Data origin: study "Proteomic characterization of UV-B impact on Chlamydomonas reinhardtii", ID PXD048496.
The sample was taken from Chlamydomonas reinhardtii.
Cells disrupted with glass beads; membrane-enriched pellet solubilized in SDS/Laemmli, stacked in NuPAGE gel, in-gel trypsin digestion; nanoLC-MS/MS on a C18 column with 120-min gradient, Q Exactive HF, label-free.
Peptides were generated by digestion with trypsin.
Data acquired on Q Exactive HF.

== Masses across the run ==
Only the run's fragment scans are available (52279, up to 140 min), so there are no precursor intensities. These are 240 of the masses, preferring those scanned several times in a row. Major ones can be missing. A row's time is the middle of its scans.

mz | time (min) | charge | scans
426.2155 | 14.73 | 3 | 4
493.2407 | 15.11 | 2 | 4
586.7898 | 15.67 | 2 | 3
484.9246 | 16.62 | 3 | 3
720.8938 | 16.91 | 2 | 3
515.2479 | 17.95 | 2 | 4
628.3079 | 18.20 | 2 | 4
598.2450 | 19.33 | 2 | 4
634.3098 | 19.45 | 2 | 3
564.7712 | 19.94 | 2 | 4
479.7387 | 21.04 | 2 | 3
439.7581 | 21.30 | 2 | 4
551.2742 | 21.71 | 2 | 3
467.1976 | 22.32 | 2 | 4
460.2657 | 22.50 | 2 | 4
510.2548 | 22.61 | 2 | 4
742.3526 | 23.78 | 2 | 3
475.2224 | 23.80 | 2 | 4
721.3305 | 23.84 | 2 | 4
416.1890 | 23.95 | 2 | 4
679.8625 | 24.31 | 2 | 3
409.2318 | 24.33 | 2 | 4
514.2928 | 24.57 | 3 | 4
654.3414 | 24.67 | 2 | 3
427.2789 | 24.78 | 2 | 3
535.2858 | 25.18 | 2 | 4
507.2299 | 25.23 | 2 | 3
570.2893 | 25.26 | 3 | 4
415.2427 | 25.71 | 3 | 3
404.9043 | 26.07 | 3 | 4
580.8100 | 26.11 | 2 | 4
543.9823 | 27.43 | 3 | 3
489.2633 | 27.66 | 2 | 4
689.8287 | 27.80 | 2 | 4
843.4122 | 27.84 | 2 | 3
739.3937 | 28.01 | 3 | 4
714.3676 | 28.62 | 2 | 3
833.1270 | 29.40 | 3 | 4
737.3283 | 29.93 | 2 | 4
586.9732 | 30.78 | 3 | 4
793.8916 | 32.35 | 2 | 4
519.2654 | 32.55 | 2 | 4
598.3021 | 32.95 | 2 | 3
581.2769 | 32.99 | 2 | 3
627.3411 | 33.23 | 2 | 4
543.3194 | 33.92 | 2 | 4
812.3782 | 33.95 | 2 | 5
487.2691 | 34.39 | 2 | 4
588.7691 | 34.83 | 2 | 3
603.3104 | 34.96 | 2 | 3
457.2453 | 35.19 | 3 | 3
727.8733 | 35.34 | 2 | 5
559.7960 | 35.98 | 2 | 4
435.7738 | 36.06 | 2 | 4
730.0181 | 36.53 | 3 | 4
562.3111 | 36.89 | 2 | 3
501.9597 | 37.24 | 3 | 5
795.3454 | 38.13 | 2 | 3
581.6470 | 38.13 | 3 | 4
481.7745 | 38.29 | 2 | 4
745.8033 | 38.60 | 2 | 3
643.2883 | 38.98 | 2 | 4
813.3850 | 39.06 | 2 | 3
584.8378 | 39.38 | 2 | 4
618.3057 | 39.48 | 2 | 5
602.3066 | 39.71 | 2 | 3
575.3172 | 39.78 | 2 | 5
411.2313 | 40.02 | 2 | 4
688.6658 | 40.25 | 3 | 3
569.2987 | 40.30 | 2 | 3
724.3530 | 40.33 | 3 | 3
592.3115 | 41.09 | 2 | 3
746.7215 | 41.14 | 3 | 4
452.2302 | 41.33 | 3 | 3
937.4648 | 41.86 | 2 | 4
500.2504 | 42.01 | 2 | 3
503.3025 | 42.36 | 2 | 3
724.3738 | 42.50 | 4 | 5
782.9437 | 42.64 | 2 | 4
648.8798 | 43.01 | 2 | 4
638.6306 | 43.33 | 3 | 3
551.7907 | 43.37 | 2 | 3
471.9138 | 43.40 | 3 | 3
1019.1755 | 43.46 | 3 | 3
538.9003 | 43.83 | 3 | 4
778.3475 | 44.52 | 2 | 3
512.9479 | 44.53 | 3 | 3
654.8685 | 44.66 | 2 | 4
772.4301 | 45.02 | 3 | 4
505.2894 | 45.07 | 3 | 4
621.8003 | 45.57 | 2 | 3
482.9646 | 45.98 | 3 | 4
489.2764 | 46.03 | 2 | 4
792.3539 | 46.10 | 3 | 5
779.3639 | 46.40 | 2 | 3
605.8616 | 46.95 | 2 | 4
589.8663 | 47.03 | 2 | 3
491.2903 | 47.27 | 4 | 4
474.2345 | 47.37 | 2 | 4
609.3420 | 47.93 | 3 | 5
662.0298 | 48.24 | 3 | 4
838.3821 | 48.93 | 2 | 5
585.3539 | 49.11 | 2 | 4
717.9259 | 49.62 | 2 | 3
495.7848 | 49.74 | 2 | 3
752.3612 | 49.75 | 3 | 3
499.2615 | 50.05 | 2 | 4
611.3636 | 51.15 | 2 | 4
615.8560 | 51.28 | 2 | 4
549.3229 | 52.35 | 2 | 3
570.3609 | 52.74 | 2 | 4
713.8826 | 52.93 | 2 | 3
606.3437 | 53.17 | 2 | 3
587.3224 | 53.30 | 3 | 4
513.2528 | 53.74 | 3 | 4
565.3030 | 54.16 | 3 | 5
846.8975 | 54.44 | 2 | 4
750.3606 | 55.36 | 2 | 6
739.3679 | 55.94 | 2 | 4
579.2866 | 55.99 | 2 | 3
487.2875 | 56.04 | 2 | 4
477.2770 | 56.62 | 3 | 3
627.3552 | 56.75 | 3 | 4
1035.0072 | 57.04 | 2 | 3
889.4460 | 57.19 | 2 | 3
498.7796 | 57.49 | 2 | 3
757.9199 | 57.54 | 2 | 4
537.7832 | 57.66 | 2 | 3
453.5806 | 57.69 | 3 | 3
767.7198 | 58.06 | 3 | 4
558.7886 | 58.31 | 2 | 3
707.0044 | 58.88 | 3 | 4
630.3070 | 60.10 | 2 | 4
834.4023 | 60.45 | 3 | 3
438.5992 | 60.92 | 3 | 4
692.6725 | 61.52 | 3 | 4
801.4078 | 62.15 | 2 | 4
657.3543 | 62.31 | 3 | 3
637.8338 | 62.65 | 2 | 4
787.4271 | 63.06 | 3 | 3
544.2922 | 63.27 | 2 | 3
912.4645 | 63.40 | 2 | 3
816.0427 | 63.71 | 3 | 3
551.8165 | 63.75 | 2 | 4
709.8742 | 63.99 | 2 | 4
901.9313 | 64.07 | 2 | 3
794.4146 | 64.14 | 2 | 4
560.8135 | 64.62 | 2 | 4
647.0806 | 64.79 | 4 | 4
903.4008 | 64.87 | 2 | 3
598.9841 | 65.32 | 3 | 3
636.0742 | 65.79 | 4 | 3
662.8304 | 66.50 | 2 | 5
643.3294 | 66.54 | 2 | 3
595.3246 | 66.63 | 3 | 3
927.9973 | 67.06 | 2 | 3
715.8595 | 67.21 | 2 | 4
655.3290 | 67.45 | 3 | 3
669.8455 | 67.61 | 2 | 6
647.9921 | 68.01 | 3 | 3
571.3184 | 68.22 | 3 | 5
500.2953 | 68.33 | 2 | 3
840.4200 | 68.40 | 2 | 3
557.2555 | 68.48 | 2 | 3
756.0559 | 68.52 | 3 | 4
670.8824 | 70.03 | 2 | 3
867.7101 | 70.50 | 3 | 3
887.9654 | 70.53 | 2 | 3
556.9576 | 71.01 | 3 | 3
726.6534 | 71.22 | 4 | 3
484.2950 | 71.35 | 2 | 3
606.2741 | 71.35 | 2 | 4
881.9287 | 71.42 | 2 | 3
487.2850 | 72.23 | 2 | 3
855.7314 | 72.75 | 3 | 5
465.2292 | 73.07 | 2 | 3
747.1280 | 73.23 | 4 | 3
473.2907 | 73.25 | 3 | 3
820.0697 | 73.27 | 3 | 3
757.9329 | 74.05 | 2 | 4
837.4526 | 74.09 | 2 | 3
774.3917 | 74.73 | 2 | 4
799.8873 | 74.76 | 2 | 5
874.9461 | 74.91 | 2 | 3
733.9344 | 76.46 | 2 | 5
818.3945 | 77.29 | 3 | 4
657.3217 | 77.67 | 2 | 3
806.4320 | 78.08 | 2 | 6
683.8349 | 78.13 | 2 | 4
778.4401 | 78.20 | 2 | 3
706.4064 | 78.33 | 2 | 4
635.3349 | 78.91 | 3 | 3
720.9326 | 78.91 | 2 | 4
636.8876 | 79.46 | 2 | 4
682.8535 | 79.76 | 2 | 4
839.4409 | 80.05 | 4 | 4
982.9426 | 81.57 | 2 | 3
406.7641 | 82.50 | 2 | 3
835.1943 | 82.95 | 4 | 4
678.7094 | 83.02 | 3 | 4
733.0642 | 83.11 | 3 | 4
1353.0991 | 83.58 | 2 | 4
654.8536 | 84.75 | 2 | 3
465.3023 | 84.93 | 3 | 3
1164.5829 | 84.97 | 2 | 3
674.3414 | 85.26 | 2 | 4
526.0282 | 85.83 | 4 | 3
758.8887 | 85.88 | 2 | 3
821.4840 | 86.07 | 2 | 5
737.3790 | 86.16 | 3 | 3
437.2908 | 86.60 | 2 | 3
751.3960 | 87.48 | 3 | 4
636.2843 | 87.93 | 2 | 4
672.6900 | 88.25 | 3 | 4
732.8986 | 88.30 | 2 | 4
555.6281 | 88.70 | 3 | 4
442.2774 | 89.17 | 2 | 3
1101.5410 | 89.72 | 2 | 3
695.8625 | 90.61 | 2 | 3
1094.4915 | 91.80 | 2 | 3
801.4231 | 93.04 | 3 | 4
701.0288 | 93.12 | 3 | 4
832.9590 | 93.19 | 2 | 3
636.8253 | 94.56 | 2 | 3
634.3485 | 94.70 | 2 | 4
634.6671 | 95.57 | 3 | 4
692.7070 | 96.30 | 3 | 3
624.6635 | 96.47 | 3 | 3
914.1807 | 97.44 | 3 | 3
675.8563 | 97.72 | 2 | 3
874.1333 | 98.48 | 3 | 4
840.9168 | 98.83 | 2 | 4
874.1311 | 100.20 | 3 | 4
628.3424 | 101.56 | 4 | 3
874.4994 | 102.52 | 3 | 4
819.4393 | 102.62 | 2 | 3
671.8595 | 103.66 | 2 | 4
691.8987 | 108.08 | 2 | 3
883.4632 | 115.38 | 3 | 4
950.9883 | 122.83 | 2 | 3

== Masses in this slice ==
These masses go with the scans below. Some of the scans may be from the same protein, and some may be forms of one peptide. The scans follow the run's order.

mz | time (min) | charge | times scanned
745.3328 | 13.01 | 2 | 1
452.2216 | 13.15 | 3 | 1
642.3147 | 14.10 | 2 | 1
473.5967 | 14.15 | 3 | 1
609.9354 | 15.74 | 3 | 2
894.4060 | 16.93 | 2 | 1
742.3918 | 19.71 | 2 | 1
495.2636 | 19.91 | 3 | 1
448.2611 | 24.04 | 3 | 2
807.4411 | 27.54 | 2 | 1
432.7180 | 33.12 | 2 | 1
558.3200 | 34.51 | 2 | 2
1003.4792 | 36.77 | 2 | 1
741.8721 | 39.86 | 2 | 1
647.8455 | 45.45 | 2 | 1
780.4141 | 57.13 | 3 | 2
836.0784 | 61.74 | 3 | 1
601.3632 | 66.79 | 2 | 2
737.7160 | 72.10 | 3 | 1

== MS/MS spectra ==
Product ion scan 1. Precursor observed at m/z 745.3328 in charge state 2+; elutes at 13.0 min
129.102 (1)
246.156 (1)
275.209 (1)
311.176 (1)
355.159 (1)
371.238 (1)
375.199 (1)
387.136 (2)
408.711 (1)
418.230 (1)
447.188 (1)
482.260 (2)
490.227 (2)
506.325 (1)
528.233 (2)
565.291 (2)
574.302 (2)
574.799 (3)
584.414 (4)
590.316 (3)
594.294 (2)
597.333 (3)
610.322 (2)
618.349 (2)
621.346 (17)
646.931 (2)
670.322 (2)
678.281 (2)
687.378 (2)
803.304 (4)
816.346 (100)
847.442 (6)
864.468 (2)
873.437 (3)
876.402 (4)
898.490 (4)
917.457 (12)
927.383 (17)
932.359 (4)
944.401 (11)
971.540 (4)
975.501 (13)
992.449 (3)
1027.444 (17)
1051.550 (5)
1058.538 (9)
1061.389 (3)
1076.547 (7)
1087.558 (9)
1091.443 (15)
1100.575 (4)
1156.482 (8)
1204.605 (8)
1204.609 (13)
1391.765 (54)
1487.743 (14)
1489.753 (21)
Likeliest peptide: VGLEM[Oxidation]QPNDDEAR
Match confidence: very high, 99%
Protein: Photosystem-II repair protein (REP27, A1YSB4)
Marked peaks:
246.16  y2+
375.20  y3+
490.23  y4+
816.35  y7+
944.40  y8+
1091.44  y9+
927.38  y8-NH3+
1027.44  y9-CH4SO+
1156.48  y10-CH4SO+
482.26  b5-CH4SO+
610.32  b6-CH4SO+
129.10  a2+
447.19  GLEM[Oxidation] internal

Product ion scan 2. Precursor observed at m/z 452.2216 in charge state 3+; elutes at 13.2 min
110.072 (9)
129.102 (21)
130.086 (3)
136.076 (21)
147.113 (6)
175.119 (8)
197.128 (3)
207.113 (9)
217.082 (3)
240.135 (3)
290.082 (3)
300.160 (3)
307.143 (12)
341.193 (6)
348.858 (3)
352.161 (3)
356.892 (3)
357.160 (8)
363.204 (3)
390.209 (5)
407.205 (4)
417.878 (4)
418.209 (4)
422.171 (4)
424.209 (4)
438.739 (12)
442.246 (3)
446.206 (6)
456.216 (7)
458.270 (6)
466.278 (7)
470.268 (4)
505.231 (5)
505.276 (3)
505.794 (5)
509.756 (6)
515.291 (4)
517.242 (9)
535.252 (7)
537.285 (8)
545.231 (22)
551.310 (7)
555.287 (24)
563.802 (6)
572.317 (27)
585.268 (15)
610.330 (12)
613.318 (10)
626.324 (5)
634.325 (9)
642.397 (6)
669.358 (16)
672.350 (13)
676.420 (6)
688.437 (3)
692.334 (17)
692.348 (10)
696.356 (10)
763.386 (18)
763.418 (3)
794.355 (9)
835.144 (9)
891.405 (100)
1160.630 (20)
Likeliest peptide: AYTKPC[Carbamidomethyl]VLDC[Carbamidomethyl]K
Match confidence: very high, 99%
Protein: Inositol polyphosphate multikinase (CHLRE_12g555450v5, A8IYR0)
Marked peaks:
147.11  y1+
307.14  y2+
422.17  y3+
535.25  y4+
634.33  y5+
794.36  y6+
891.41  y7+
446.21  y7++
129.10  y1-H2O+
130.09  y1-NH3+
517.24  y4-H2O+
352.16  b6-H2O++
207.11  a2+
357.16  PC[Carbamidomethyl]V internal
585.27  PC[Carbamidomethyl]VLD internal
136.08  immonium Y

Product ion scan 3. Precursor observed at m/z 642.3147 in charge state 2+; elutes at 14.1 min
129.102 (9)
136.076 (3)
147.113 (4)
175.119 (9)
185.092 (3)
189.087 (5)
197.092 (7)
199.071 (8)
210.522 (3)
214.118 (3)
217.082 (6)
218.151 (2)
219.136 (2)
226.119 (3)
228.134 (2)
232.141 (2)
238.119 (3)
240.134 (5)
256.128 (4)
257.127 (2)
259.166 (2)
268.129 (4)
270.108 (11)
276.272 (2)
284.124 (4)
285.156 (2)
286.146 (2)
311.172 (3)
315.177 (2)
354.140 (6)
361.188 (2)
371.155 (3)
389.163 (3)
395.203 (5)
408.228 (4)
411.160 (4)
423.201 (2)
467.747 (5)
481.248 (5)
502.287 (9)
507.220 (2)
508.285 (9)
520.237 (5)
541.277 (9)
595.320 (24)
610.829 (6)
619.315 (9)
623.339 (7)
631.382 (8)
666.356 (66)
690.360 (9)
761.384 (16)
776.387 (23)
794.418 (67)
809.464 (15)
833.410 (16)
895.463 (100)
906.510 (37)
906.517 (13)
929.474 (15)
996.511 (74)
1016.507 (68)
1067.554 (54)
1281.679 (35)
Likeliest peptide: DTATTQASLGYR
Match confidence: very high, 99%
Protein: Inositol polyphosphate multikinase (CHLRE_12g555450v5, A8IYR0)
Marked peaks:
175.12  y1+
395.20  y3+
508.29  y4+
595.32  y5+
666.36  y6+
794.42  y7+
895.46  y8+
996.51  y9+
1067.55  y10+
217.08  b2+
389.16  b4+
199.07  b2-H2O+
270.11  b3-H2O+
371.16  b4-H2O+
189.09  a2+
136.08  immonium Y

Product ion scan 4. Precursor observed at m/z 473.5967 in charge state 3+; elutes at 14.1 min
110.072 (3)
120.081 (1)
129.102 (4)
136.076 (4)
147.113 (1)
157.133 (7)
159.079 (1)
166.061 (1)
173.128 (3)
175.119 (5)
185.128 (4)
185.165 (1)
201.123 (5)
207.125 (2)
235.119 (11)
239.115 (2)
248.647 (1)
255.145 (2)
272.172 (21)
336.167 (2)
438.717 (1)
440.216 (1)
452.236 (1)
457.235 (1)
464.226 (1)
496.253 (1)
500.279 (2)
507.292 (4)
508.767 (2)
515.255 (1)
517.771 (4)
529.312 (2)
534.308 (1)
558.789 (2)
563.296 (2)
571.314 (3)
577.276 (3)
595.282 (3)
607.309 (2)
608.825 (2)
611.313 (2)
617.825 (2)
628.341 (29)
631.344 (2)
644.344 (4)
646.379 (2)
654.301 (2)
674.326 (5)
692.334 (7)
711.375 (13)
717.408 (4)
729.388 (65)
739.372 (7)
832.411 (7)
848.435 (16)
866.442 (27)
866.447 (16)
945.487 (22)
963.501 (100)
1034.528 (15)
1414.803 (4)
Likeliest peptide: LASLAPHTGAVEPR
Match confidence: very high, 99%
Protein: TRAM domain-containing protein (CHLRE_12g501100v5, A0A2K3D379)
Marked peaks:
175.12  y1+
272.17  y2+
500.28  y4+
571.31  y5+
628.34  y6+
729.39  y7+
866.45  y8+
963.50  y9+
1034.53  y10+
517.77  y10++
617.83  y12++
185.13  b2+
255.15  y2-NH3+
611.31  y6-NH3+
711.38  y7-H2O+
848.44  y8-H2O+
945.49  y9-H2O+
508.77  y10-H2O++
608.83  y12-H2O++
644.34  y13-H2O++
157.13  a2+
173.13  SL-CO internal
201.12  SL internal
207.13  PH-CO internal
235.12  PH internal
239.12  HT internal
336.17  PHT internal
464.23  PHTGA internal
563.30  PHTGAV internal
110.07  immonium H

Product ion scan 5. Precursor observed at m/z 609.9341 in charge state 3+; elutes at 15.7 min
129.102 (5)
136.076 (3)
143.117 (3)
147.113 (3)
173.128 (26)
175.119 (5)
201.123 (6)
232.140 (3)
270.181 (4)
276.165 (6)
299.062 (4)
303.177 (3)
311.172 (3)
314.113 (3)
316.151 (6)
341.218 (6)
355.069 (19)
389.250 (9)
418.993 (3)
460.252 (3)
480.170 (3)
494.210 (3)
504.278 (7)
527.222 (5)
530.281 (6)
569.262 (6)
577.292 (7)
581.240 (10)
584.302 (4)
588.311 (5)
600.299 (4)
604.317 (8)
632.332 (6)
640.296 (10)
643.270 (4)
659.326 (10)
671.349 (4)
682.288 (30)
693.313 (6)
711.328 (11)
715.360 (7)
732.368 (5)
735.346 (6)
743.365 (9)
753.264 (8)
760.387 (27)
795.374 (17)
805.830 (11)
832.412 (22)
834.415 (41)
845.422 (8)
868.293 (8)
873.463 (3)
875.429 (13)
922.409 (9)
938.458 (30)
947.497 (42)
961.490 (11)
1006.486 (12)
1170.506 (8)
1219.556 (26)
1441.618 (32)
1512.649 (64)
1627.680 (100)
Likeliest peptide: SIDAGVDASDDQQDITR, carrying a sodium ion in place of a proton (+21.982 Da) at an undetermined site
Match confidence: high, 90%
Protein: Ribulose bisphosphate carboxylase/oxygenase activase, chloroplastic (P23489)
Marked peaks:
175.12  y1+
276.17  y2+
389.25  y3+
504.28  y4+
632.33  y5+
760.39  y6+
875.43  y7+
1170.51  y10+
643.27  y11++
1441.62  y13+
1512.65  y14+
1627.68  y15+
201.12  b2+
316.15  b3+
743.37  y6-NH3+
805.83  y15-NH3++
640.30  b7-H2O+
711.33  b8-H2O+
173.13  a2+

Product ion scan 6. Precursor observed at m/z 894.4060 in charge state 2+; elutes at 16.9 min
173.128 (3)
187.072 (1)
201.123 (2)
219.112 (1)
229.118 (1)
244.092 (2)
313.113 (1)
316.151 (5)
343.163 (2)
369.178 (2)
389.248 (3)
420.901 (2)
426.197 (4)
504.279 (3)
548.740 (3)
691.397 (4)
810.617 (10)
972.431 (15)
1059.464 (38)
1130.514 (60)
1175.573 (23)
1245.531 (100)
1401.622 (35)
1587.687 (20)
Likeliest peptide: SIDAGVDASD[Dehydrated]DQQDITR
Match confidence: low, 40%
Not ruled out: SIDAGVDASDD[Dehydrated]QQDITR - low, 40%
Protein: Ribulose bisphosphate carboxylase/oxygenase activase, chloroplastic (P23489)
Marked peaks, assuming the first:
389.25  y3+
504.28  y4+
972.43  y8+
1059.46  y9+
1130.51  y10+
1245.53  y11+
1401.62  y13+
1587.69  y15+
201.12  b2+
316.15  b3+
369.18  b4-H2O+
426.20  b5-H2O+
173.13  a2+
187.07  DA internal
229.12  ID internal
244.09  DQ internal
343.16  DAGV internal

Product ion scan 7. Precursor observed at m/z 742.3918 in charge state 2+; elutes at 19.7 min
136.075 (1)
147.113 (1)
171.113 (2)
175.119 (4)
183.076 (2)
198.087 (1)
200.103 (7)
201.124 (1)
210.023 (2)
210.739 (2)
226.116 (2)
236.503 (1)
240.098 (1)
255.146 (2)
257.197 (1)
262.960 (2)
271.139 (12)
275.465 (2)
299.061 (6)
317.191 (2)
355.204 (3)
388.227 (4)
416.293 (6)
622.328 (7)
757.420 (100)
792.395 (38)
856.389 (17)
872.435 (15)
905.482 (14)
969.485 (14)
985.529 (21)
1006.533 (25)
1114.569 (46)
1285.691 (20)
Likeliest peptide: AQAVELDPEDKLR
Match confidence: very high, 99%
Protein: Photosystem-II repair protein (REP27, A1YSB4)
Marked peaks:
175.12  y1+
416.29  y3+
757.42  y6+
872.44  y7+
985.53  y8+
1114.57  y9+
200.10  b2+
271.14  b3+
183.08  b2-NH3+
171.11  AV internal

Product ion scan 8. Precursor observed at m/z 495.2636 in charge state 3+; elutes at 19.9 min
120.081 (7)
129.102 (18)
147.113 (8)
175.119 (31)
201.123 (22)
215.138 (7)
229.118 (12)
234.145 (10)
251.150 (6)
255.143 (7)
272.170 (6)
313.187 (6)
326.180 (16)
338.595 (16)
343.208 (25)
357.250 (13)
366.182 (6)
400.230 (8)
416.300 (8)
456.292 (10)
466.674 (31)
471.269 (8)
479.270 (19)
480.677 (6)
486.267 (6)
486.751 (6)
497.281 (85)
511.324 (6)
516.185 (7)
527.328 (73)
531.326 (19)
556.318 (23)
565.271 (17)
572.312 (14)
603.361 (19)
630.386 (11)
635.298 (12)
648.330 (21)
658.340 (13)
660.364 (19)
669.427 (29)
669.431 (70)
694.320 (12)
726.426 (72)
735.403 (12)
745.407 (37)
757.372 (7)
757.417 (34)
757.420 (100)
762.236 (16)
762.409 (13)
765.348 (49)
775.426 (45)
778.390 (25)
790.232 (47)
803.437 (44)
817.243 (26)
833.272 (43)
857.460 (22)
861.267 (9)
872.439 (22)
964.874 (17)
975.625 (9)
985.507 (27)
Same neutral mass as scan 7, at another charge and at about the same time. The peaks in common include scan 7's y1+, y3+, y6+ and y7+.
Likeliest peptide: AQAVELDPEDKLR
Match confidence: high, 90%
Protein: Photosystem-II repair protein (REP27, A1YSB4)
Marked peaks:
175.12  y1+
416.30  y3+
531.33  y4+
660.36  y5+
757.42  y6+
872.44  y7+

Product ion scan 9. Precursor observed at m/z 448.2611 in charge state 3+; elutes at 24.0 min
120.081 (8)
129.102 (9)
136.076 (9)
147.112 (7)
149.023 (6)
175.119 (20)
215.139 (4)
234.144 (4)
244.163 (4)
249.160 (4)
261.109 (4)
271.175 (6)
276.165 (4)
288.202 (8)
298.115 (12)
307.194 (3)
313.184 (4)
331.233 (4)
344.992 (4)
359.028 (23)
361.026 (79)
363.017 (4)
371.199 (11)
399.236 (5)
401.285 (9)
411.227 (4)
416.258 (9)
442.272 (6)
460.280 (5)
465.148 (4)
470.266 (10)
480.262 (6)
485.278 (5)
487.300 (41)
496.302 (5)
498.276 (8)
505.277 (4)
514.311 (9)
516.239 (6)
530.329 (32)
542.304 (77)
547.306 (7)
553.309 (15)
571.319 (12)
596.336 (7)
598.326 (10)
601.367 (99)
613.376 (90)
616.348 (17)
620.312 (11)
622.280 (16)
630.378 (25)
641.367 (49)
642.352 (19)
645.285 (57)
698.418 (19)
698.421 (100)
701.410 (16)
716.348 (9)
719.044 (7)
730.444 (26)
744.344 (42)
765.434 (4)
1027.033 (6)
Likeliest peptide: AREITAAGIEALK
Match confidence: high, 90%
Protein: phosphoglycerate mutase (2,3-diphosphoglycerate-independent) (CHLRE_06g272050v5, A8HVU5)
Marked peaks:
147.11  y1+
331.23  y3+
460.28  y4+
630.38  y6+
701.41  y7+
470.27  b4+
571.32  b5+
642.35  b6+
129.10  y1-H2O+
442.27  y4-H2O+
485.28  y10-NH3++
553.31  b5-H2O+
Looks chimeric with: IRNTGVPAELLR (3+), giving y1+ 175.12, y2+ 288.20, y3+ 401.29, y4+ 530.33, b5+ 542.30, y5+ 601.37, b6+ 641.37, y6+ 698.42

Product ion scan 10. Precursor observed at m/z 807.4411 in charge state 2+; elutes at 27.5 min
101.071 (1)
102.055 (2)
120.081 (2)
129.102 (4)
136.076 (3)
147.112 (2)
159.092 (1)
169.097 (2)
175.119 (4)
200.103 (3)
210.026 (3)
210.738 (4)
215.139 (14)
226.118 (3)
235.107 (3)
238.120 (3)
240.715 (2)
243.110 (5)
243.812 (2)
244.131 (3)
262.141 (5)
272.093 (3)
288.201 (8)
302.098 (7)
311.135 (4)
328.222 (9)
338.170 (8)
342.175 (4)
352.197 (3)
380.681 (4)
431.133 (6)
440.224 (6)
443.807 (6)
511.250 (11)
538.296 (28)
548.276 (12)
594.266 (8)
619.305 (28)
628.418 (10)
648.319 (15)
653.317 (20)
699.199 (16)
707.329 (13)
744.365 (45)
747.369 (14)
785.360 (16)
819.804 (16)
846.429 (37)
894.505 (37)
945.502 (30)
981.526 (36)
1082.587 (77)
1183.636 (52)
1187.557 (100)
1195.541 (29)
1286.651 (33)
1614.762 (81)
Likeliest peptide: TIIVNQVVQANATDK
Match confidence: high, 90%
Protein: ATPase ARSA1 (ARSA1, A8JGB0)
Marked peaks:
147.11  y1+
262.14  y2+
548.28  y5+
619.31  y6+
747.37  y7+
846.43  y8+
945.50  y9+
1286.65  y12+
215.14  b2+
328.22  b3+
129.10  y1-H2O+
244.13  y2-H2O+
342.18  VNQ internal
101.07  immonium Q

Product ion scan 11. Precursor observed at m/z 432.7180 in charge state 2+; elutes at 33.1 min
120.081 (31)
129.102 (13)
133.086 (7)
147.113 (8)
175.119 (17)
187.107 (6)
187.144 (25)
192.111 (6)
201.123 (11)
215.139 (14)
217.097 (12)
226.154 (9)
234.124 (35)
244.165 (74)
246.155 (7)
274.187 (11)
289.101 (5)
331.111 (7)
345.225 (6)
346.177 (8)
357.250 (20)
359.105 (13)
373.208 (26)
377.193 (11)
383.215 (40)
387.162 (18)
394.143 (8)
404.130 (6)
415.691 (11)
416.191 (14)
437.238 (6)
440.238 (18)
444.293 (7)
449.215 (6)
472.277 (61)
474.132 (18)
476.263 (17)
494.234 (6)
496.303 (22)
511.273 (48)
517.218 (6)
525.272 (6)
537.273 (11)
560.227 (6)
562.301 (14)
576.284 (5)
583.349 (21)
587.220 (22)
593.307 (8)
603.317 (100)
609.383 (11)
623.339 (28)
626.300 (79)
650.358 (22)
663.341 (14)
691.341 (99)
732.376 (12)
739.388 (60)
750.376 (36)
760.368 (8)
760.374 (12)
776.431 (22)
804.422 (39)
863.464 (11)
Likeliest peptide: NFMDLPK
Match confidence: very high, 99%
Protein: Ribulose bisphosphate carboxylase/oxygenase activase, chloroplastic (P23489)
Marked peaks:
147.11  y1+
244.17  y2+
357.25  y3+
472.28  y4+
603.32  y5+
129.10  y1-H2O+
226.15  y2-H2O+
732.38  y6-H2O+
234.12  a2+
394.14  FMD internal
120.08  immonium F

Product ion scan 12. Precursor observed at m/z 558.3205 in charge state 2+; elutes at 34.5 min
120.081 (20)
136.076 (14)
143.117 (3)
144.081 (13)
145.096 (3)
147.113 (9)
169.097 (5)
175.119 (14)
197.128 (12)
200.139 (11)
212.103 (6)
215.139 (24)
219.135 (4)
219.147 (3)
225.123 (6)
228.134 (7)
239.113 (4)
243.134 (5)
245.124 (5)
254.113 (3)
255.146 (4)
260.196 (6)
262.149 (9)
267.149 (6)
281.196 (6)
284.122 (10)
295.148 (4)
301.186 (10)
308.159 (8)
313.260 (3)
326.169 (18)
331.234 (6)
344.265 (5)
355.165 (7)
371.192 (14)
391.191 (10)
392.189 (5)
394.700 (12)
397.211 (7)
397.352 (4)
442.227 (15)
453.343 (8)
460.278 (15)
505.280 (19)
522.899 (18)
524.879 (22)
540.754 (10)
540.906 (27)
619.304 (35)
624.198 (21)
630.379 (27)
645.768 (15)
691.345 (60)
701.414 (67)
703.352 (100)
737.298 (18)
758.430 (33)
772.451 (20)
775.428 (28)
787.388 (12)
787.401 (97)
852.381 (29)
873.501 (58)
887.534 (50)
Compared with scan 9, this peptide measures about 227.14 Da lighter. The peaks in common include that scan's y1+, y3+, y4+, y6+ and y7+. Moved by the same mass: scan 9's b4+ to 243.13 (b2+ here).
Likeliest peptide: EITAAGIEALK
Match confidence: very high, 99%
Protein: phosphoglycerate mutase (2,3-diphosphoglycerate-independent) (CHLRE_06g272050v5, A8HVU5)
Marked peaks:
147.11  y1+
260.20  y2+
331.23  y3+
460.28  y4+
630.38  y6+
701.41  y7+
772.45  y8+
873.50  y9+
243.13  b2+
225.12  b2-H2O+
326.17  b3-H2O+
397.21  b4-H2O+
215.14  a2+
371.19  AGIE internal

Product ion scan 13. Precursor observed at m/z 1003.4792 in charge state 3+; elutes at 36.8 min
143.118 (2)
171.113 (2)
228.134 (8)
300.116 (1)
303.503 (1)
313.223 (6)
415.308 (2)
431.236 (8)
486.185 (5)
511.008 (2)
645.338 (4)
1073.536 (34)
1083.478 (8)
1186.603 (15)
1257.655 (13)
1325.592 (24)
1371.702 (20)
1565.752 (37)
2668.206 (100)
Likeliest peptide: AVGLPSDADMGNSEVGHNALGSGQVVDQGAR
Match confidence: high, 90%
Protein: phosphoglycerate mutase (2,3-diphosphoglycerate-independent) (CHLRE_06g272050v5, A8HVU5)
Marked peaks:
431.24  y4+
645.34  y6+
1073.54  y11+
1257.66  y13+
1371.70  y14+
2668.21  y27+
171.11  b2+
228.13  b3+
1325.59  y27-H2O++
143.12  a2+
486.19  PSDAD internal

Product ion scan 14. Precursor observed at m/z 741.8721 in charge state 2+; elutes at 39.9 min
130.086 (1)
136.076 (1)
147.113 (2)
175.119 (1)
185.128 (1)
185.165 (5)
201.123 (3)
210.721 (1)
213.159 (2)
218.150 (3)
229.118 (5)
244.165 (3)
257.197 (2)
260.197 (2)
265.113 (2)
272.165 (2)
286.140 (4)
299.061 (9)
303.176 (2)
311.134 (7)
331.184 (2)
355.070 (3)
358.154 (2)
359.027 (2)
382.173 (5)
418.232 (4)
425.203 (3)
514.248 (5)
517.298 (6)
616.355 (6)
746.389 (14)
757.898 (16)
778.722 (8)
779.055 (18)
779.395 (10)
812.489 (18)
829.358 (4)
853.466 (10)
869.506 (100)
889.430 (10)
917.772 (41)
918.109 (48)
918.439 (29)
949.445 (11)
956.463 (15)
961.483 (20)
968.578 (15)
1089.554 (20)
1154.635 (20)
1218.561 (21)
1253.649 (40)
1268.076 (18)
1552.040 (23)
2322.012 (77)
Likeliest peptide: unidentified
Several fragments fit a peptide of similar m/z: EVVDAVGPVVVEAAK (2+), giving y1+ 147.11, y2+ 218.15, b2+ 229.12, y4+ 418.23, b5+ 514.25, y5+ 517.30, y8+ 812.49, y9+ 869.51, y10+ 968.58, y12+ 1154.64

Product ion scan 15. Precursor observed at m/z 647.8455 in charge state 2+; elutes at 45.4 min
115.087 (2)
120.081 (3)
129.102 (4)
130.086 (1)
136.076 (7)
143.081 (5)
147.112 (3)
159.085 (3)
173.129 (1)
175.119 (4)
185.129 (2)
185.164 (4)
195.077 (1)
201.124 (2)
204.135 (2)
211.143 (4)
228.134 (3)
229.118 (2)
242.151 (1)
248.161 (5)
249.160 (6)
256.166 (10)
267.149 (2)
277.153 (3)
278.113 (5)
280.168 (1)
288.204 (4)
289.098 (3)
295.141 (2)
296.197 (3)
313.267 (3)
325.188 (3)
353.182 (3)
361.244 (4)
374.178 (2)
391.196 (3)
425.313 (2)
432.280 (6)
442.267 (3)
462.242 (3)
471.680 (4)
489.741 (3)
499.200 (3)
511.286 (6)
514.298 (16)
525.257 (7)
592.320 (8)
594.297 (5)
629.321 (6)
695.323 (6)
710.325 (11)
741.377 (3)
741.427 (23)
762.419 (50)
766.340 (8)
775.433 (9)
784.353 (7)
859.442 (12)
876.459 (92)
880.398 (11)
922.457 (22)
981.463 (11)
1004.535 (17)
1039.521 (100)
Likeliest peptide: AALYNLGC[Carbamidomethyl]ALTK
Match confidence: very high, 99%
Protein: Photosystem-II repair protein (REP27, A1YSB4)
Marked peaks:
147.11  y1+
248.16  y2+
361.24  y3+
432.28  y4+
762.42  y7+
876.46  y8+
1039.52  y9+
143.08  b2+
256.17  b3+
129.10  y1-H2O+
130.09  y1-NH3+
859.44  y8-NH3+
115.09  a2+
185.13  AL internal
228.13  NL internal
249.16  LY-CO internal
277.15  LY internal
278.11  YN internal
289.10  GC[Carbamidomethyl]A internal
391.20  LYN internal
136.08  immonium Y

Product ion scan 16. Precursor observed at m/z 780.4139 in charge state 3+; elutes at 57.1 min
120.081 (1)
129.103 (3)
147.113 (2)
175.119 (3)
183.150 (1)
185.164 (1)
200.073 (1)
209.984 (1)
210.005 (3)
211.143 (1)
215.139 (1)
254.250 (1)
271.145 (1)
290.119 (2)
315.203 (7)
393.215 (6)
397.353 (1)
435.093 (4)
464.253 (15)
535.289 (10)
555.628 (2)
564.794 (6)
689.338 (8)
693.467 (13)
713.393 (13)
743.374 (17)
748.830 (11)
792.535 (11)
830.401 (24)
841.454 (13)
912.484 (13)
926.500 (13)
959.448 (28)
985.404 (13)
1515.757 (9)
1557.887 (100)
Likeliest peptide: KLGIAPIVMSAGELESGNAGEPAK
Match confidence: high, 90%
Protein: Ribulose bisphosphate carboxylase/oxygenase activase, chloroplastic (P23489)
Marked peaks:
147.11  y1+
315.20  y3+
743.37  y8+
830.40  y9+
959.45  y10+
693.47  b7+
792.54  b8+
129.10  y1-H2O+
290.12  MSA internal

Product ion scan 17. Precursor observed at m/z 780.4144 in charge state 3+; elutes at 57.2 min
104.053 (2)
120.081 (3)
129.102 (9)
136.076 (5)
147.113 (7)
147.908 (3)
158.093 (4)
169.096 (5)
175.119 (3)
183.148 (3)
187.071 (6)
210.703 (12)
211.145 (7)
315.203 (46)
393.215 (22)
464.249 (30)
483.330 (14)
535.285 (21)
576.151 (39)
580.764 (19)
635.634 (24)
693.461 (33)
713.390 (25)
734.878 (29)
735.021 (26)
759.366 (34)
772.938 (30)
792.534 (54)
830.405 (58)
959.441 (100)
Same precursor as scan 16 and at about the same time. Shared peaks include scan 16's b7+, b8+, y1+, y3+, y9+ and y10+.
Likeliest peptide: KLGIAPIVMSAGELESGNAGEPAK
Match confidence: high, 90%
Protein: Ribulose bisphosphate carboxylase/oxygenase activase, chloroplastic (P23489)
Marked peaks:
147.11  y1+
315.20  y3+
830.41  y9+
959.44  y10+
483.33  b5+
693.46  b7+
792.53  b8+
129.10  y1-H2O+
169.10  AP internal
183.15  PI-CO internal
187.07  GE internal
211.15  PI internal
104.05  immonium M

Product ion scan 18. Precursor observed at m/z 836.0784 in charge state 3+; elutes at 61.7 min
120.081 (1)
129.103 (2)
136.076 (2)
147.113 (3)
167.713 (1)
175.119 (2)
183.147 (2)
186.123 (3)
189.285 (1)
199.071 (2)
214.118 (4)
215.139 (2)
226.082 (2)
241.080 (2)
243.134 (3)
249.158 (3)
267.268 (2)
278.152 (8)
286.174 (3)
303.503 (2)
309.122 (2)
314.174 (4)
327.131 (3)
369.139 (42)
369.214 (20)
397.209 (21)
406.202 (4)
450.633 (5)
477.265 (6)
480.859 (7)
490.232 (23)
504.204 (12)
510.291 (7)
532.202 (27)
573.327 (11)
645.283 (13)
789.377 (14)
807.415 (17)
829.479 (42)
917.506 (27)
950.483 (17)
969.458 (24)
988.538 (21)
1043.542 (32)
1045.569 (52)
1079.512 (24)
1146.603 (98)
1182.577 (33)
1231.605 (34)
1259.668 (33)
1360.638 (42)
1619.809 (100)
Likeliest peptide: [Gln->pyro-Glu]-QEQYLEIPSDKIEFNKAPDMK
Match confidence: very high, 99%
Protein: phosphoglycerate mutase (2,3-diphosphoglycerate-independent) (CHLRE_06g272050v5, A8HVU5)
Marked peaks:
147.11  y1+
278.15  y2+
490.23  y4+
950.48  y8+
1079.51  y9+
1619.81  y14+
241.08  b2+
369.14  b3+
532.20  b4+
645.28  b5+
129.10  y1-H2O+
504.20  a4+
120.08  immonium F
136.08  immonium Y

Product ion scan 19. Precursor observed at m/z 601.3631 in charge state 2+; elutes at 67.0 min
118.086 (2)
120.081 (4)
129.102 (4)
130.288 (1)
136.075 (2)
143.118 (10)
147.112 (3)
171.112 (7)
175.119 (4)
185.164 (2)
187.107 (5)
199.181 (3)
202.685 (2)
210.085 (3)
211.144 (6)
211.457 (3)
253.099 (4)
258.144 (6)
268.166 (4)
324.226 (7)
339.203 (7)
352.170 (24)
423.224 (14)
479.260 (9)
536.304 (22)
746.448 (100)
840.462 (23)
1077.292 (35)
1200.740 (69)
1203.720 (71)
Likeliest peptide: AVSVVPIIFEK
Match confidence: very high, 99%
Protein: Photosystem-II repair protein (REP27, A1YSB4)
Marked peaks:
147.11  y1+
423.22  y3+
536.30  y4+
746.45  y6+
171.11  b2+
258.14  b3+
129.10  y1-H2O+
339.20  b4-H2O+
143.12  a2+
324.23  PII internal
120.08  immonium F

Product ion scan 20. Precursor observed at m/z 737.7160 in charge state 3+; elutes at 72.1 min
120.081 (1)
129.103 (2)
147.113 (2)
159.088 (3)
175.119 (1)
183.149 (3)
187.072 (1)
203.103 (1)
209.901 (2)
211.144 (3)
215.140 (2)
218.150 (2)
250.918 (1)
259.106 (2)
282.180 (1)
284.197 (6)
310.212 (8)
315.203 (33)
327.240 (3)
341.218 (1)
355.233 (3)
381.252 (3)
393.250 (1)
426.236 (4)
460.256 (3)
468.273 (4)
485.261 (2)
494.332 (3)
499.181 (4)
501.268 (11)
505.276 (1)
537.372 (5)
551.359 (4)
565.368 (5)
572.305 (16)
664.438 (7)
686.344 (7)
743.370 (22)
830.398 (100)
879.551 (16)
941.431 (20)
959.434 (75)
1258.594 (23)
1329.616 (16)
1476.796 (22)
Against scan 16, this peptide measures about 128.09 Da lighter. The peaks in common include scan 16's y1+, y3+, y8+, y9+ and y10+. Moved by the same mass: that scan's b7+ to 565.37 (b6+ here), b8+ to 664.44 (b7+ here).
Likeliest peptide: LGIAPIVMSAGELESGNAGEPAK
Match confidence: very high, 99%
Protein: Ribulose bisphosphate carboxylase/oxygenase activase, chloroplastic (P23489)
Marked peaks:
147.11  y1+
218.15  y2+
315.20  y3+
501.27  y5+
572.31  y6+
686.34  y7+
743.37  y8+
830.40  y9+
959.43  y10+
1258.59  y13+
1329.62  y14+
284.20  b3+
355.23  b4+
565.37  b6+
664.44  b7+
129.10  y1-H2O+
426.24  y4-H2O+
941.43  y10-H2O+
327.24  a4+
537.37  a6+
183.15  PI-CO internal
187.07  GE internal
211.14  PI internal
259.11  SGN internal
282.18  IAP internal
310.21  PIV internal
381.25  APIV internal

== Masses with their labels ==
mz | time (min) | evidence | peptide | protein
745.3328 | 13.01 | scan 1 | VGLEM[Oxidation]QPNDDEAR | REP27
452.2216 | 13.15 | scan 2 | AYTKPC[Carbamidomethyl]VLDC[Carbamidomethyl]K | Inositol polyphosphate multikinase (A8IYR0)
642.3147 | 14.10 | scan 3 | DTATTQASLGYR | Inositol polyphosphate multikinase (A8IYR0)
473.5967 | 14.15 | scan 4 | LASLAPHTGAVEPR | TRAM domain-containing protein (A0A2K3D379)
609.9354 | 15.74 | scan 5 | SIDAGVDASDDQQDITR plus a sodium ion in place of a proton (+21.982 Da), site not determined | Ribulose bisphosphate carboxylase/oxygenase activase, chloroplastic (P23489)
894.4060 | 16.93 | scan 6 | SIDAGVDASD[Dehydrated]DQQDITR (site uncertain) | Ribulose bisphosphate carboxylase/oxygenase activase, chloroplastic (P23489)
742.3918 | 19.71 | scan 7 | AQAVELDPEDKLR | REP27
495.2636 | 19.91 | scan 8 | AQAVELDPEDKLR | REP27
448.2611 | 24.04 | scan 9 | AREITAAGIEALK | phosphoglycerate mutase (2,3-diphosphoglycerate-independent) (A8HVU5)
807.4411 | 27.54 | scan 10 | TIIVNQVVQANATDK | ARSA1
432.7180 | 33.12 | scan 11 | NFMDLPK | Ribulose bisphosphate carboxylase/oxygenase activase, chloroplastic (P23489)
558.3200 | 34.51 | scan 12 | EITAAGIEALK | phosphoglycerate mutase (2,3-diphosphoglycerate-independent) (A8HVU5)
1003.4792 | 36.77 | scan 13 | AVGLPSDADMGNSEVGHNALGSGQVVDQGAR | phosphoglycerate mutase (2,3-diphosphoglycerate-independent) (A8HVU5)
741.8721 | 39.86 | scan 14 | unknown | -
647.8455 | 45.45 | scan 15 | AALYNLGC[Carbamidomethyl]ALTK | REP27
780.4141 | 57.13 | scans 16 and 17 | KLGIAPIVMSAGELESGNAGEPAK | Ribulose bisphosphate carboxylase/oxygenase activase, chloroplastic (P23489)
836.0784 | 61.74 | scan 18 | [Gln->pyro-Glu]-QEQYLEIPSDKIEFNKAPDMK | phosphoglycerate mutase (2,3-diphosphoglycerate-independent) (A8HVU5)
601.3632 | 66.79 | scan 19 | AVSVVPIIFEK | REP27
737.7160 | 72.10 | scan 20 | LGIAPIVMSAGELESGNAGEPAK | Ribulose bisphosphate carboxylase/oxygenase activase, chloroplastic (P23489)

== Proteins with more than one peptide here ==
- Scans 1, 7, 8, 15 and 19: 4 peptides of Photosystem-II repair protein (REP27, A1YSB4). These scans cover residues 84-108 and 307-330 of its 449 residues.
- Scans 2 and 3: 2 peptides of Inositol polyphosphate multikinase (CHLRE_12g555450v5, A8IYR0). These scans cover residues 110-120 and 142-153 of its 289 residues.
- Scans 5, 6, 11, 16, 17 and 20: 4 peptides of Ribulose bisphosphate carboxylase/oxygenase activase, chloroplastic (P23489). These scans cover residues 45-61, 121-127 and 154-177 of its 408 residues.
- Scans 9, 12, 13 and 18: 4 peptides of phosphoglycerate mutase (2,3-diphosphoglycerate-independent) (CHLRE_06g272050v5, A8HVU5). These scans cover residues 136-166 and 452-485 of its 626 residues.